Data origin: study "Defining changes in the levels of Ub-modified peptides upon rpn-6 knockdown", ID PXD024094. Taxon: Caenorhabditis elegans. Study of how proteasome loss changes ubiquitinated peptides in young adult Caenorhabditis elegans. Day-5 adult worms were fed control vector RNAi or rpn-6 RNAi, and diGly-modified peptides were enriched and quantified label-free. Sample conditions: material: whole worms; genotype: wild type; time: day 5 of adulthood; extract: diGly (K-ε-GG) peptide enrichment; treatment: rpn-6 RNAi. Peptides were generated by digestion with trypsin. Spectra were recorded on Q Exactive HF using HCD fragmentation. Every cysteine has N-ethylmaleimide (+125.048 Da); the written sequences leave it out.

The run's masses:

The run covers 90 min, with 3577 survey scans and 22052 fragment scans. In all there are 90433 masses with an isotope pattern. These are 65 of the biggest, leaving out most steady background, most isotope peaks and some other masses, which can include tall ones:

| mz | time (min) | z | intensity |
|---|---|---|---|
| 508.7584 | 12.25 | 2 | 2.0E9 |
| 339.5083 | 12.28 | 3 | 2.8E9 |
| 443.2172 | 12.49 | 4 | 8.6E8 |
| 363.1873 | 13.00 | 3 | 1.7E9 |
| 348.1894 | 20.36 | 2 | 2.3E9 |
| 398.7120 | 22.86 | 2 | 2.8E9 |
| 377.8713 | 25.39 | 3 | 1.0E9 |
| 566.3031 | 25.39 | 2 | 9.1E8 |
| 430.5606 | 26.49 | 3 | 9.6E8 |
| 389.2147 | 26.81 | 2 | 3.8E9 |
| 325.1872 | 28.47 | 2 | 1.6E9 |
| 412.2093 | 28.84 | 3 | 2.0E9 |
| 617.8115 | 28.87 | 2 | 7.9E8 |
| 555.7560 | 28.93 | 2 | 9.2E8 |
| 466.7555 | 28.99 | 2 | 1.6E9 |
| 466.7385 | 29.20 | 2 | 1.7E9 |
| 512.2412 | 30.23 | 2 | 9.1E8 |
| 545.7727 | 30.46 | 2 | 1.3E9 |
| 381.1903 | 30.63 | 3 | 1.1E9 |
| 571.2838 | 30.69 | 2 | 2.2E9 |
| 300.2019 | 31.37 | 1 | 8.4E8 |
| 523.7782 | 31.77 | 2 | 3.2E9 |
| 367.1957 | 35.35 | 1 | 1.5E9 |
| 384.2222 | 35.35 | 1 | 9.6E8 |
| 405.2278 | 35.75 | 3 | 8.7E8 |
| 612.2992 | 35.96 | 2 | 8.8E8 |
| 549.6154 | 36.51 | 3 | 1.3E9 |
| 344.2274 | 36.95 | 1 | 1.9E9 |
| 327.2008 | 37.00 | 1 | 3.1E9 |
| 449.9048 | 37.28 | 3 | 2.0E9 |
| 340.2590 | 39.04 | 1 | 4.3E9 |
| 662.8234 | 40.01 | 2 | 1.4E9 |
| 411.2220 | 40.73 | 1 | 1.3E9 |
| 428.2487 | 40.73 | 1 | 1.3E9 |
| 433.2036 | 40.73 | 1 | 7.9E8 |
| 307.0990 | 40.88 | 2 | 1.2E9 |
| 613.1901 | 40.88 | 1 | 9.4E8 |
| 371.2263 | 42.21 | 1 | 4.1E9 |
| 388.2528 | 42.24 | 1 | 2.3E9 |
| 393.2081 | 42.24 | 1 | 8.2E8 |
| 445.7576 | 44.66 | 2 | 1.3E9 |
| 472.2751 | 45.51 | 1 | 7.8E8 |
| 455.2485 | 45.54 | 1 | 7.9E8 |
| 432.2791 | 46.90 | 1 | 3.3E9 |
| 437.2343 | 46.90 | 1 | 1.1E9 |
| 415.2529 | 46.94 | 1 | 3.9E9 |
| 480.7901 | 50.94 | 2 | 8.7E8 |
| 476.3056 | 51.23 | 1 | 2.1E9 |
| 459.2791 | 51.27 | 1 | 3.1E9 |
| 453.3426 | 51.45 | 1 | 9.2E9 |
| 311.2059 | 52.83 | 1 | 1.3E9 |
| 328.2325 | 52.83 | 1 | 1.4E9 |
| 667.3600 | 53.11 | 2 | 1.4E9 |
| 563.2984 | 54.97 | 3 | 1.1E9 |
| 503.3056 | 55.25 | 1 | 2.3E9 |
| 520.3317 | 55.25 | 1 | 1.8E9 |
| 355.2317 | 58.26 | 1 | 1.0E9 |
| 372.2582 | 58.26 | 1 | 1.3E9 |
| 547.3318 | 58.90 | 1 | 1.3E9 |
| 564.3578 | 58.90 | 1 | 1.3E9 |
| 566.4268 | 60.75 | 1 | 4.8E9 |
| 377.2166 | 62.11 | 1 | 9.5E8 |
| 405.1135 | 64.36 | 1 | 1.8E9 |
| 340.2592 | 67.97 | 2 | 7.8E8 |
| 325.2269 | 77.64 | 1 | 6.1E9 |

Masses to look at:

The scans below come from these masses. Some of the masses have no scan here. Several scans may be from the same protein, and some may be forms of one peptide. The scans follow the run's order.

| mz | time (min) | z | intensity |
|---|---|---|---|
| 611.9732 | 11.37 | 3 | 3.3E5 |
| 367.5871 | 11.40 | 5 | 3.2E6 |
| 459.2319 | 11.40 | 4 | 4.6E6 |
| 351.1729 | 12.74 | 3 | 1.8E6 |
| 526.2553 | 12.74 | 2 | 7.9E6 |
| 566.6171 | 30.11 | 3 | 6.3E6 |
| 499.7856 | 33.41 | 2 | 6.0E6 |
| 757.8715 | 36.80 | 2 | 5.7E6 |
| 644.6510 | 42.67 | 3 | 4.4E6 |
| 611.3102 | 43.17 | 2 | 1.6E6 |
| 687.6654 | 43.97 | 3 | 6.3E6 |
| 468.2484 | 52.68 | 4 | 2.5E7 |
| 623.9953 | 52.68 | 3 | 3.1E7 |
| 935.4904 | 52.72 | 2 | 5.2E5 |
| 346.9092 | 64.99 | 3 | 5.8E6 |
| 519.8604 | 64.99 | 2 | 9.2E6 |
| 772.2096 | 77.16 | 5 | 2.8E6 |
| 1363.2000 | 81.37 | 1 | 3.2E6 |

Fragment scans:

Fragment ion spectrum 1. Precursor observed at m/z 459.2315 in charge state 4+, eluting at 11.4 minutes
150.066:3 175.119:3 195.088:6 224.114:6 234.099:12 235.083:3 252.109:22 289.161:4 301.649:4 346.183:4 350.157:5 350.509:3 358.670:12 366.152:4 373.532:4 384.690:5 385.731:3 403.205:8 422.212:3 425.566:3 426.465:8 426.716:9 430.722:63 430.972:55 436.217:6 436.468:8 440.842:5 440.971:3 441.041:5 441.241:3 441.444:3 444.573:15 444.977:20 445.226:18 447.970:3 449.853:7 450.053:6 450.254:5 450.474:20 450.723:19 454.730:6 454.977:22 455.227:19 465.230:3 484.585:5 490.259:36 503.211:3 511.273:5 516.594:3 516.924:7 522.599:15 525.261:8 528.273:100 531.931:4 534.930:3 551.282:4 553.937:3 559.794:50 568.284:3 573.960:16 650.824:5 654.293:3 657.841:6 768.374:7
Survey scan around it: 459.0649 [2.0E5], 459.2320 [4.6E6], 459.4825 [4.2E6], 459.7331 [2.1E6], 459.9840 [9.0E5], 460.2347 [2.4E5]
Candidates: {"GGHNHGRPPRPPGNGGGGR": 0.99}
What each peak is: 175.119 is y1, 195.088 is internal GH, 224.114 is a3, 234.099 is b3-H2O, 252.109 is b3, 289.161 is y3, 346.183 is y4, 350.157 is b7-NH3²⁺, 358.670 is b7²⁺, 366.152 is b4, 373.532 is y12³⁺, 384.690 is y9²⁺, 403.205 is y5, 425.566 is y13³⁺, 430.722 is y17⁴⁺, 430.972 is y17⁴⁺+i, 444.573 is y14³⁺, 444.977 is y18⁴⁺, 445.226 is y18⁴⁺+i, 454.730 is parent-H2O⁴⁺, 454.977 is parent-NH3⁴⁺, 455.227 is parent-NH3⁴⁺+i, 465.230 is internal NHGR, 490.259 is y15³⁺, 503.211 is b5, 511.273 is y11²⁺, 525.261 is b10-NH3²⁺, 528.273 is y16³⁺, 534.930 is b17³⁺, 551.282 is y12-NH3²⁺, 553.937 is b18³⁺, 559.794 is y12²⁺, 573.960 is y17³⁺, 650.824 is b13-NH3²⁺, 654.293 is y8-NH3, 657.841 is y14-NH3²⁺, 768.374 is y9

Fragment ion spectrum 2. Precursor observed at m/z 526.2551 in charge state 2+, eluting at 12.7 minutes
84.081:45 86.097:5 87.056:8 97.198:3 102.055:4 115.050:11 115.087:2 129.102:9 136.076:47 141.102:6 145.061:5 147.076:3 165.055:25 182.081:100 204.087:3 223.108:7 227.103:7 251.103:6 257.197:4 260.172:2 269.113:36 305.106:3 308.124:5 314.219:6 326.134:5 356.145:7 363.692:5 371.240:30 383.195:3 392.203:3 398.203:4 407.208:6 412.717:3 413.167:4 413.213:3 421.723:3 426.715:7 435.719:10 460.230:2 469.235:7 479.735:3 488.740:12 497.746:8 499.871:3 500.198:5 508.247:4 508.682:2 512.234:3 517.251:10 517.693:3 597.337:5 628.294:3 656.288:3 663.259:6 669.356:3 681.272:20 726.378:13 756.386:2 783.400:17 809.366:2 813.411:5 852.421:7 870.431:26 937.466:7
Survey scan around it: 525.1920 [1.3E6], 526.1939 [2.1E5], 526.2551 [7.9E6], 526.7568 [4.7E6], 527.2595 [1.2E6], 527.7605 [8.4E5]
Candidates: {"KK[GG]PEEGSY": 0.90, "K[GG]KPEEGSY": 0.10}
Localization is not certain.
What each peak is for the first candidate: 84.081 is imm(K-NH3), 102.055 is imm(E), 136.076 is imm(Y), 145.061 is internal GS, 182.081 is y1, 227.103 is internal PE, 251.103 is y2-H2O, 269.113 is y2, 308.124 is y3-H2O, 326.134 is y3, 356.145 is internal PEE, 363.692 is b5²⁺, 371.240 is b2, 383.195 is b6-H2O²⁺, 392.203 is b6²⁺, 413.167 is internal PEEG, 426.715 is b7-H2O²⁺, 435.719 is b7²⁺, 500.198 is internal PEEGS, 517.251 is parent-H2O²⁺, 597.337 is b4, 663.259 is y6-H2O, 681.272 is y6, 726.378 is b5, 783.400 is b6, 852.421 is b7-H2O, 870.431 is b7

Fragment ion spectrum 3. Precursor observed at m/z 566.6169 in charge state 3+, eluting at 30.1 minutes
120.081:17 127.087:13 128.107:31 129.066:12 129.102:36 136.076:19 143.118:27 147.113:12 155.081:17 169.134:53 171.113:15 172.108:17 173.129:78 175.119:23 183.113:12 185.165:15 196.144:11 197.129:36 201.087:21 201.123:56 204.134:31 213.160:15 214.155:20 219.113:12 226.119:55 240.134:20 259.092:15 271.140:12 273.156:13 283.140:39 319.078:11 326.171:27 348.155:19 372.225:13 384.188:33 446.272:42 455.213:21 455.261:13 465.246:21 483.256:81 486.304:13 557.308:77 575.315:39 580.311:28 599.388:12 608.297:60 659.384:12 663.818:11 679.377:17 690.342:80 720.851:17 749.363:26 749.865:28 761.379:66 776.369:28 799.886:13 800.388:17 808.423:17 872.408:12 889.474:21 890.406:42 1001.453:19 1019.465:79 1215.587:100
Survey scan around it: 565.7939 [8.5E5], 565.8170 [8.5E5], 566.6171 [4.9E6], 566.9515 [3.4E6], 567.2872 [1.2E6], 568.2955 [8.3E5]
Candidates: {"VTGPQPVEEADEK[GG]GK": 0.99}
What each peak is: 127.087 is internal GP-CO, 129.102 is y1-H2O, 147.113 is y1, 155.081 is internal GP, 169.134 is internal PV-CO, 173.129 is a2, 183.113 is b2-H2O, 197.129 is internal PV, 201.087 is internal EA, 201.123 is b2, 204.134 is y2, 226.119 is internal PQ, 240.134 is b3-H2O, 259.092 is internal EE, 283.140 is internal GPQ, 326.171 is internal PVE, 384.188 is internal TGPQ, 446.272 is y3, 455.213 is internal PVEE, 455.261 is a5, 465.246 is b5-H2O, 483.256 is b5, 557.308 is y4-H2O, 575.315 is y4, 580.311 is b6, 608.297 is y10²⁺, 663.818 is y11-NH3²⁺, 679.377 is b7, 690.342 is y5, 720.851 is y12²⁺, 749.363 is y13²⁺, 749.865 is y13²⁺+i, 761.379 is y6, 776.369 is b14²⁺, 799.886 is y14²⁺, 800.388 is y14²⁺+i, 808.423 is b8, 872.408 is y7-H2O, 1001.453 is y8-H2O, 1019.465 is y8, 1215.587 is y10

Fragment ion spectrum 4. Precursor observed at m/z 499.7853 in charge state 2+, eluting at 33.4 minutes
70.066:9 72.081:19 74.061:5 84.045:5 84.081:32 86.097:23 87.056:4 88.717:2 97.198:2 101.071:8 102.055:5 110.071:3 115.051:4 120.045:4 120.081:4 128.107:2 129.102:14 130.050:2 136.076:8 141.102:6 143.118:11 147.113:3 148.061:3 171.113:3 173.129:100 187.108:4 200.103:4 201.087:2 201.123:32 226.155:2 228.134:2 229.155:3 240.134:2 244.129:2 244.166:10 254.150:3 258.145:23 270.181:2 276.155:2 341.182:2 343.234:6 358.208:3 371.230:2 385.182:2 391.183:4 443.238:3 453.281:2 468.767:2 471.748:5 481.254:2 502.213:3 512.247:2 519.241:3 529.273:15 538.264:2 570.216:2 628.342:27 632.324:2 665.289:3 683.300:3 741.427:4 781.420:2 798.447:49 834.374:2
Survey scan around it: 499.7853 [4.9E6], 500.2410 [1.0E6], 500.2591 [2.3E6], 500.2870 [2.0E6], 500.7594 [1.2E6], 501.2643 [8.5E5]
Candidates: {"TVGIVGNNPK": 0.99}
What each peak is: 70.066 is imm(P), 72.081 is imm(V), 74.061 is a1, 84.081 is imm(K-NH3), 86.097 is imm(L/I), 87.056 is imm(N), 129.102 is y1-H2O, 143.118 is internal GI-CO, 147.113 is y1, 171.113 is internal GI, 173.129 is a2, 201.123 is b2, 226.155 is y2-H2O, 240.134 is b3-H2O, 244.166 is y2, 258.145 is b3, 270.181 is internal VGI, 341.182 is y3-NH3, 343.234 is a4, 358.208 is y3, 371.230 is b4, 385.182 is internal VGNN, 512.247 is y5-NH3, 529.273 is y5, 628.342 is y6, 741.427 is y7, 781.420 is y8-NH3, 798.447 is y8

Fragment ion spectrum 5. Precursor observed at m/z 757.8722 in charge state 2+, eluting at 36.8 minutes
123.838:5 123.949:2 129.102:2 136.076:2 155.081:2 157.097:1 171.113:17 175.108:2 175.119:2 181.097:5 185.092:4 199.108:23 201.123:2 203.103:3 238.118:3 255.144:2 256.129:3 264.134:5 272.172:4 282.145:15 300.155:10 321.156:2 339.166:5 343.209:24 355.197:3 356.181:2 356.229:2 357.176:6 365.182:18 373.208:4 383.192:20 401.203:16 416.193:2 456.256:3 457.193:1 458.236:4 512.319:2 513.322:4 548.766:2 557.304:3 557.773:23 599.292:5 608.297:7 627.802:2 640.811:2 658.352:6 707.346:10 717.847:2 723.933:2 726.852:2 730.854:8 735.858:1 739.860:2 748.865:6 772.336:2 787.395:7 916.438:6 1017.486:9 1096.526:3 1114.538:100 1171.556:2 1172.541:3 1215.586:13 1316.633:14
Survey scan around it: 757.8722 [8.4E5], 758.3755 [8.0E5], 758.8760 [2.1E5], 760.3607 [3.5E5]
Candidates: {"TPTTPTEETVDAPR": 0.99}
What each peak is: 171.113 is a2, 175.108 is internal TT-CO, 175.119 is y1, 181.097 is b2-H2O, 185.092 is internal TT-H2O, 199.108 is b2, 201.123 is internal TV, 203.103 is internal TT, 255.144 is y2-NH3, 272.172 is y2, 282.145 is b3-H2O, 300.155 is b3, 343.209 is y3, 373.208 is a4, 383.192 is b4-H2O, 401.203 is b4, 457.193 is internal PTEE, 458.236 is y4, 548.766 is y10-H2O²⁺, 557.304 is y5, 557.773 is y10²⁺, 599.292 is y11-H2O²⁺, 608.297 is y11²⁺, 658.352 is y6, 707.346 is y13²⁺, 748.865 is parent-H2O²⁺, 787.395 is y7, 916.438 is y8, 1017.486 is y9, 1096.526 is y10-H2O, 1114.538 is y10, 1172.541 is b11, 1215.586 is y11, 1316.633 is y12

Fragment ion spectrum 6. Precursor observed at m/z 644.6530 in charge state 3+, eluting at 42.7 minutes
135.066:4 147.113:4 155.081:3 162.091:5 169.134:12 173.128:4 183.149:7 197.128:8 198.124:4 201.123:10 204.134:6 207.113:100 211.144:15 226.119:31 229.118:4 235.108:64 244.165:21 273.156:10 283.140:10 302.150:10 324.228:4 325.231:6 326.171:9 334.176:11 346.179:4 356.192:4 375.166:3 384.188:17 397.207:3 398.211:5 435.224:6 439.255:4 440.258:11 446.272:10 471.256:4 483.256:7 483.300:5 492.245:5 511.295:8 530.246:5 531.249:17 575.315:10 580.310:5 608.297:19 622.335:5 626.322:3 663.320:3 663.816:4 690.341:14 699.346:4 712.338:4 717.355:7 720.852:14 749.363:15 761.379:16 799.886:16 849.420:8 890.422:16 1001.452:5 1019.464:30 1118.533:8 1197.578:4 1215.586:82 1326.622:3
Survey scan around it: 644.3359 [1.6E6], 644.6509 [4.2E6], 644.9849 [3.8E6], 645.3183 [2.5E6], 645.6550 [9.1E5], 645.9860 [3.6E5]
Compared with scan 3, the neutral mass is about 234.11 Da heavier. Recurring here: scan 3's y5, y6, y8, y10, y10²⁺, y12²⁺, y13²⁺ and y14²⁺. Shifted by that mass: scan 3's b2 to 435.224 (b4 here), b5 to 717.355 (b7 here).
Candidates: {"SFVTGPQPVEEADEK[GG]GK": 0.99}
What each peak is: 147.113 is y1, 155.081 is internal GP, 169.134 is internal PV-CO, 173.128 is internal VT-CO, 197.128 is internal PV, 198.124 is internal PQ-CO, 201.123 is internal VT, 204.134 is y2, 207.113 is a2, 226.119 is internal PQ, 229.118 is internal VE, 235.108 is b2, 283.140 is internal GPQ, 326.171 is internal PVE, 334.176 is b3, 384.188 is internal TGPQ, 435.224 is b4, 446.272 is y3, 492.245 is b5, 575.315 is y4, 608.297 is y10²⁺, 663.320 is y11-H2O²⁺, 663.816 is y11-NH3²⁺, 690.341 is y5, 699.346 is b7-H2O, 712.338 is y12-NH3²⁺, 717.355 is b7, 720.852 is y12²⁺, 749.363 is y13²⁺, 761.379 is y6, 799.886 is y14²⁺, 849.420 is y15²⁺, 890.422 is y7, 1001.452 is y8-H2O, 1019.464 is y8, 1118.533 is y9, 1197.578 is y10-H2O, 1215.586 is y10, 1326.622 is y11-NH3

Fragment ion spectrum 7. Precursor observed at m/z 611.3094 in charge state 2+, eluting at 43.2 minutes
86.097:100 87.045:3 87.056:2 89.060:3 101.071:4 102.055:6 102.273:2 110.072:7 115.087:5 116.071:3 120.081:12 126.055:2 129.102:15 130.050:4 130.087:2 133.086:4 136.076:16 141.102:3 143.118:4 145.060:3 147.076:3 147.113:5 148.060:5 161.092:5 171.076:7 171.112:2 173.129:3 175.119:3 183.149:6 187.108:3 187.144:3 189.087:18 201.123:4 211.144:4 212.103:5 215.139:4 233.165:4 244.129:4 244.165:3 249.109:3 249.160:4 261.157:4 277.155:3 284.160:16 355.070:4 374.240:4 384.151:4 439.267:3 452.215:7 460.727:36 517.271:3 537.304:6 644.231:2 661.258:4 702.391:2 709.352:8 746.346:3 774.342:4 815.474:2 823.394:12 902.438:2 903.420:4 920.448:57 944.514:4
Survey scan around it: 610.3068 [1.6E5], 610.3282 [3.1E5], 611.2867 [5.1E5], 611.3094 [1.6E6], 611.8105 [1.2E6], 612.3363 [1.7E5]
Candidates: {"TSIPNGDYNLK": 0.98}
What each peak is: 86.097 is imm(L/I), 87.056 is imm(N), 129.102 is y1-H2O, 130.087 is y1-NH3, 136.076 is imm(Y), 147.113 is y1, 161.092 is a2, 171.076 is b2-H2O, 173.129 is internal SI-CO, 183.149 is internal IP-CO, 189.087 is b2, 201.123 is internal SI, 211.144 is internal IP, 212.103 is internal PN, 284.160 is b3-H2O, 374.240 is y3, 384.151 is internal PNGD, 452.215 is y8-NH3²⁺, 460.727 is y8²⁺, 517.271 is y9²⁺, 537.304 is y4, 661.258 is internal PNGDYN, 709.352 is y6, 823.394 is y7, 902.438 is y8-H2O, 903.420 is y8-NH3, 920.448 is y8

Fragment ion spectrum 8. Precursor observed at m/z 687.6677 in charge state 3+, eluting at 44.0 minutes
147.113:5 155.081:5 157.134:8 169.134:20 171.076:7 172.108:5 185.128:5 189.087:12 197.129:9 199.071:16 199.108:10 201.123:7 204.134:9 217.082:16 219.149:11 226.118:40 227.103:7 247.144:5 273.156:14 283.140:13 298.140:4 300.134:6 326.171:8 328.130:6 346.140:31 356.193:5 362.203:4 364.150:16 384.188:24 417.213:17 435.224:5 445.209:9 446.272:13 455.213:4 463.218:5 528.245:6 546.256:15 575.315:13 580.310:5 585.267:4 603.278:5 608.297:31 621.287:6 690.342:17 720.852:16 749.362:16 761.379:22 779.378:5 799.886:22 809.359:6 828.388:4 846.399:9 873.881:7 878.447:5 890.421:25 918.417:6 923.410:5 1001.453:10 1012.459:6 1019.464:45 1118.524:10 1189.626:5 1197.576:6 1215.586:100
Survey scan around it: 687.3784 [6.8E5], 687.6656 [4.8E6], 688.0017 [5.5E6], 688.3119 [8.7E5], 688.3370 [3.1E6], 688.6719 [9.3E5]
Relative to scan 6, this peptide measures about 129.04 Da heavier. Recurring here: that scan's y7, y8, y9, y10, y10²⁺, y12²⁺, y13²⁺ and y14²⁺. Shifted by that mass: scan 6's b2 to 364.150 (b3 here), b3 to 463.218 (b4 here), b5 to 621.287 (b6 here), b7 to 846.399 (b8 here).
Candidates: {"ESFVTGPQPVEEADEK[GG]GK": 0.99}
What each peak is: 147.113 is y1, 155.081 is internal GP, 169.134 is internal PV-CO, 189.087 is a2, 197.129 is internal PV, 199.071 is b2-H2O, 201.123 is internal VT, 204.134 is y2, 217.082 is b2, 219.149 is internal FV-CO, 226.118 is internal PQ, 247.144 is internal FV, 283.140 is internal GPQ, 326.171 is internal PVE, 346.140 is b3-H2O, 364.150 is b3, 384.188 is internal TGPQ, 435.224 is a4, 445.209 is b4-H2O, 446.272 is y3, 455.213 is internal PVEE, 463.218 is b4, 546.256 is b5-H2O, 575.315 is y4, 603.278 is b6-H2O, 608.297 is y10²⁺, 621.287 is b6, 690.342 is y5, 720.852 is y12²⁺, 749.362 is y13²⁺, 761.379 is y6, 799.886 is y14²⁺, 828.388 is b8-H2O, 846.399 is b8, 890.421 is y7, 1001.453 is y8-H2O, 1019.464 is y8, 1118.524 is y9, 1197.576 is y10-H2O, 1215.586 is y10

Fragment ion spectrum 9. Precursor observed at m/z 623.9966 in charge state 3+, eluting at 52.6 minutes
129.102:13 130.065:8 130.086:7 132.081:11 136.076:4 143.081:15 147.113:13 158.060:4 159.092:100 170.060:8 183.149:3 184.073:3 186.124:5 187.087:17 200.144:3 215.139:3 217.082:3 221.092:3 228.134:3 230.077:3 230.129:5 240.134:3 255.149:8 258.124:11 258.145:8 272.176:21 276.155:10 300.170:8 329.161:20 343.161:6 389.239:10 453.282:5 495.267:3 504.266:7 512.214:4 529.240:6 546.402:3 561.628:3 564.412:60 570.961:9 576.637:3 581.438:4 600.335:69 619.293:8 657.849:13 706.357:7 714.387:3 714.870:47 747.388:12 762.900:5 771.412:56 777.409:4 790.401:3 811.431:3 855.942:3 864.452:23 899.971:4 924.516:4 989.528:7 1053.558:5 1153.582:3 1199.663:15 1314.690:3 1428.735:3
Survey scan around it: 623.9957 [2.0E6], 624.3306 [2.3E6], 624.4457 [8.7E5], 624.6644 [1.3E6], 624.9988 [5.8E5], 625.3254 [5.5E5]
Candidates: {"AAWLNDPLK[GG]KDDIEK": 0.98}
What each peak is: 129.102 is y1-H2O, 130.086 is y1-NH3, 143.081 is b2, 147.113 is y1, 159.092 is imm(W), 228.134 is internal LN, 230.077 is internal ND, 230.129 is internal AW-CO, 258.124 is internal AW, 258.145 is y2-H2O, 272.176 is internal WL-CO, 276.155 is y2, 300.170 is internal WL, 329.161 is b3, 343.161 is internal LND, 389.239 is y3, 453.282 is internal PLK[GG], 495.267 is y7²⁺, 504.266 is y4, 529.240 is internal WLND, 576.637 is y13³⁺, 600.335 is y9²⁺, 619.293 is y5, 657.849 is y10²⁺, 706.357 is y11-NH3²⁺, 714.870 is y11²⁺, 747.388 is y6, 762.900 is y12-NH3²⁺, 771.412 is y12²⁺, 811.431 is internal PLK[GG]KDD, 855.942 is y13-NH3²⁺, 864.452 is y13²⁺, 899.971 is y14²⁺, 989.528 is y7, 1199.663 is y9, 1314.690 is y10, 1428.735 is y11

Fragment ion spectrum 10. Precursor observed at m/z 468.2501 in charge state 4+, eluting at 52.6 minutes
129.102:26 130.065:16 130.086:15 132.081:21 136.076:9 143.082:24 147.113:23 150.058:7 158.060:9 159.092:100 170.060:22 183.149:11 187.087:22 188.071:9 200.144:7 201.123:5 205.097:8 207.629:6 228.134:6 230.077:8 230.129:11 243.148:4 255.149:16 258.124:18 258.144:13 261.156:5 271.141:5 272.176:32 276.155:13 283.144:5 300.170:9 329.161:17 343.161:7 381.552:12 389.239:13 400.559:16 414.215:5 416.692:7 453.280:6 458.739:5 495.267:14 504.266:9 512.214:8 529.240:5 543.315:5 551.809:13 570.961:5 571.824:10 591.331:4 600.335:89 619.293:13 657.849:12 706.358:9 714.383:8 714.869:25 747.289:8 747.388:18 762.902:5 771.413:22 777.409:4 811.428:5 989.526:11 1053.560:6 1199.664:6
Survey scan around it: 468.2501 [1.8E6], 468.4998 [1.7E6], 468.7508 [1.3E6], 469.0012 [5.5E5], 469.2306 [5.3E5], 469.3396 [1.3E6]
Same neutral mass as scan 9, in a different charge state and at about the same time. The peaks in common include scan 9's y6, y7, y7²⁺, y9, y9²⁺, y10²⁺, y11²⁺ and y12²⁺.
Candidates: {"AAWLNDPLK[GG]KDDIEK": 0.98}
What each peak is: 129.102 is y1-H2O, 130.086 is y1-NH3, 143.082 is b2, 147.113 is y1, 159.092 is imm(W), 228.134 is internal LN, 230.077 is internal ND, 230.129 is internal AW-CO, 258.124 is internal AW, 258.144 is y2-H2O, 272.176 is internal WL-CO, 276.155 is y2, 300.170 is internal WL, 329.161 is b3, 343.161 is internal LND, 389.239 is y3, 400.559 is y9³⁺, 414.215 is internal WLN, 453.280 is internal PLK[GG], 495.267 is y7²⁺, 504.266 is y4, 529.240 is internal WLND, 551.809 is y8²⁺, 591.331 is y9-H2O²⁺, 600.335 is y9²⁺, 619.293 is y5, 657.849 is y10²⁺, 706.358 is y11-NH3²⁺, 714.869 is y11²⁺, 747.388 is y6, 762.902 is y12-NH3²⁺, 771.413 is y12²⁺, 811.428 is internal PLK[GG]KDD, 989.526 is y7, 1199.664 is y9

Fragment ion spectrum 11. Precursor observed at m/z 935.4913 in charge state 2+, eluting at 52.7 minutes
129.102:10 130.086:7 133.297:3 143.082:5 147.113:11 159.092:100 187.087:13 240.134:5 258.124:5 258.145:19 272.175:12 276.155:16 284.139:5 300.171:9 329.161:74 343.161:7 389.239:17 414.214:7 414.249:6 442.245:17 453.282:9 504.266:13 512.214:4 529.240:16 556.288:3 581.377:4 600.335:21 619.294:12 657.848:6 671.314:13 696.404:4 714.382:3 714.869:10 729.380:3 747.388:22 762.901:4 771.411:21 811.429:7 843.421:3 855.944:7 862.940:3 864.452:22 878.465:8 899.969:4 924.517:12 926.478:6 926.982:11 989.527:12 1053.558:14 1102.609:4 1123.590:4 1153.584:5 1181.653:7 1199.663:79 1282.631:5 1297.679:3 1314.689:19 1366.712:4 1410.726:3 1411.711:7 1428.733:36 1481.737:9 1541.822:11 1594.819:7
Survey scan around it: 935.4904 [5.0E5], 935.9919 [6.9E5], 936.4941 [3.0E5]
The same neutral mass as scan 9, in a different charge state and at about the same time. Recurring here: scan 9's y9²⁺, y10, y10²⁺, y11, y11²⁺, y12²⁺, y13²⁺ and y14²⁺.
Candidates: {"AAWLNDPLK[GG]KDDIEK": 0.99}
What each peak is: 129.102 is y1-H2O, 130.086 is y1-NH3, 143.082 is b2, 147.113 is y1, 159.092 is imm(W), 258.124 is internal AW, 258.145 is y2-H2O, 272.175 is internal WL-CO, 276.155 is y2, 300.171 is internal WL, 329.161 is b3, 343.161 is internal LND, 389.239 is y3, 414.214 is internal WLN, 414.249 is a4, 442.245 is b4, 453.282 is internal PLK[GG], 504.266 is y4, 529.240 is internal WLND, 556.288 is b5, 581.377 is internal PLK[GG]K, 600.335 is y9²⁺, 619.294 is y5, 657.848 is y10²⁺, 671.314 is b6, 696.404 is internal PLK[GG]KD, 714.869 is y11²⁺, 729.380 is y6-H2O, 747.388 is y6, 762.901 is y12-NH3²⁺, 771.411 is y12²⁺, 811.429 is internal PLK[GG]KDD, 855.944 is y13-NH3²⁺, 864.452 is y13²⁺, 899.969 is y14²⁺, 926.478 is parent-H2O²⁺, 926.982 is parent-NH3²⁺, 989.527 is y7, 1102.609 is y8, 1123.590 is b9, 1181.653 is y9-H2O, 1199.663 is y9, 1314.689 is y10, 1366.712 is b11, 1410.726 is y11-H2O, 1411.711 is y11-NH3, 1428.733 is y11, 1481.737 is b12, 1541.822 is y12, 1594.819 is b13

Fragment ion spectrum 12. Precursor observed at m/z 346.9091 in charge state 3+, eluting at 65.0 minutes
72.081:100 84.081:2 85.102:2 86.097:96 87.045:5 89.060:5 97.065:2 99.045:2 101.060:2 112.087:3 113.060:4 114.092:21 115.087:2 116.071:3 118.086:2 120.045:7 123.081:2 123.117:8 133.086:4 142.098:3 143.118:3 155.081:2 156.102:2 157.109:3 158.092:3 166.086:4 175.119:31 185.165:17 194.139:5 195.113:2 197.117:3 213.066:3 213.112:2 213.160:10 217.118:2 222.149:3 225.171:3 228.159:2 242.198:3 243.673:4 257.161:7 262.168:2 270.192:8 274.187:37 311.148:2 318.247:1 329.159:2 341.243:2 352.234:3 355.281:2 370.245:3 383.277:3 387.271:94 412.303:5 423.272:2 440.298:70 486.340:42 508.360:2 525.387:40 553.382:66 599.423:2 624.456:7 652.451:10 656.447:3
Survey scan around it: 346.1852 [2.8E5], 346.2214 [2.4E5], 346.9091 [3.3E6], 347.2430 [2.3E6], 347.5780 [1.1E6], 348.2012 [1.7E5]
Candidates: {"RILGLVLVR": 0.99}
What each peak is: 72.081 is imm(V), 86.097 is imm(L/I), 112.087 is imm(R-NH3), 157.109 is y1-H2O, 158.092 is y1-NH3, 175.119 is y1, 185.165 is internal LV-CO, 194.139 is y3²⁺, 213.160 is internal LV, 242.198 is a2, 243.673 is y4²⁺, 257.161 is y2-NH3, 270.192 is b2, 274.187 is y2, 355.281 is a3, 370.245 is y3-NH3, 383.277 is b3, 387.271 is y3, 412.303 is a4, 423.272 is b4-NH3, 440.298 is b4, 486.340 is y4, 525.387 is a5, 553.382 is b5, 599.423 is y5, 624.456 is a6, 652.451 is b6, 656.447 is y6

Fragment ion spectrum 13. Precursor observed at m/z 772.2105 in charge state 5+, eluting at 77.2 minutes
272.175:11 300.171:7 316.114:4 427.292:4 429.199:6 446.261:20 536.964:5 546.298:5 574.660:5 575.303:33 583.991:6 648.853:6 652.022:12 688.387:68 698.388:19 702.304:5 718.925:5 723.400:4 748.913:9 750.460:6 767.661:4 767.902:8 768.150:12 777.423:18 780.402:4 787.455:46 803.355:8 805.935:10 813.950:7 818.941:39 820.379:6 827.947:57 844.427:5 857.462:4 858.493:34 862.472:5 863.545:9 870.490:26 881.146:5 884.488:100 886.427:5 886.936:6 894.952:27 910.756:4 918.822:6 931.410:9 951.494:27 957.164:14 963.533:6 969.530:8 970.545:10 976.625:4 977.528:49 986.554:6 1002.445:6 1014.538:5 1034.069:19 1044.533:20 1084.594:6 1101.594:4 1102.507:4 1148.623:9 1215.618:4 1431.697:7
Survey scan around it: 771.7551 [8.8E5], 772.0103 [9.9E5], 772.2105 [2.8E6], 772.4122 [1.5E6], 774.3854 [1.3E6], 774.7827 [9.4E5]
Candidates: {"FCDAFNIPIITLVDVPGFLPGTAQEYGGIIRHGAK as its M+2 isotope": 0.25}
What each peak is: 427.292 is internal ITLV, 446.261 is y9-NH3²⁺, 723.400 is y21³⁺, 818.941 is y16-H2O²⁺, 827.947 is y16²⁺, 884.488 is y17²⁺, 977.528 is y19-H2O²⁺, 1084.594 is y21²⁺

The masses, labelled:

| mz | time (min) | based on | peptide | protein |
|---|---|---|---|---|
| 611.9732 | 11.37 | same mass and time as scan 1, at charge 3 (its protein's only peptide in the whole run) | GGHNHGRPPRPPGNGGGGR | clec-208 (rests on one peptide) |
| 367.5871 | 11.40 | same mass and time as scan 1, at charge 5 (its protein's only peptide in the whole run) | GGHNHGRPPRPPGNGGGGR | clec-208 (rests on one peptide) |
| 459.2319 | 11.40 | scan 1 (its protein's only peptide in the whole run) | GGHNHGRPPRPPGNGGGGR | clec-208 (rests on one peptide) |
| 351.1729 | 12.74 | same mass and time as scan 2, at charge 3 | KK[GG]PEEGSY (site uncertain) | pqn-59 |
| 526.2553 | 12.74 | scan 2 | KK[GG]PEEGSY (site uncertain) | pqn-59 |
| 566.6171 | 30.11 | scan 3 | VTGPQPVEEADEK[GG]GK | arrd-25 |
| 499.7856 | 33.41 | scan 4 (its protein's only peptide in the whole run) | TVGIVGNNPK | pccb-1 (rests on one peptide) |
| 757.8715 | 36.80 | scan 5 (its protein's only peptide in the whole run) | TPTTPTEETVDAPR | F15G9.1 (rests on one peptide) |
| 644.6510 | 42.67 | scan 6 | SFVTGPQPVEEADEK[GG]GK | arrd-25 |
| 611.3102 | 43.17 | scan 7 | TSIPNGDYNLK | pqn-59 |
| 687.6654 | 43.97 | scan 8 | ESFVTGPQPVEEADEK[GG]GK | arrd-25 |
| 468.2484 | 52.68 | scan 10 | AAWLNDPLK[GG]KDDIEK | arrd-25 |
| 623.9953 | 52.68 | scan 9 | AAWLNDPLK[GG]KDDIEK | arrd-25 |
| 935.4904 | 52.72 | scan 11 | AAWLNDPLK[GG]KDDIEK | arrd-25 |
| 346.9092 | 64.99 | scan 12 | RILGLVLVR | snr-2 |
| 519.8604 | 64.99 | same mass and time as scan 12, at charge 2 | RILGLVLVR | snr-2 |
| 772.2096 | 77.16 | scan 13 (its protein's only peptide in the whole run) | FCDAFNIPIITLVDVPGFLPGTAQEYGGIIRHGAK as its M+2 isotope (only a guess) | pccb-1, if the peptide is right (rests on one peptide) |
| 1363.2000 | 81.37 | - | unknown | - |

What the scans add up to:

- Scans 2 and 7: 2 peptides of Prion-like (glutamine/asparagine-rich) domain bearing protein pqn-59 (pqn-59, O61708). These scans cover residues 88-95 and 422-432 of its 712 residues.
- Scans 3, 6, 8, 9, 10 and 11: 4 peptides of Arrestin C-terminal-like domain-containing protein (arrd-25, Q17624). These scans cover residues 54-68 and 348-365 of its 584 residues.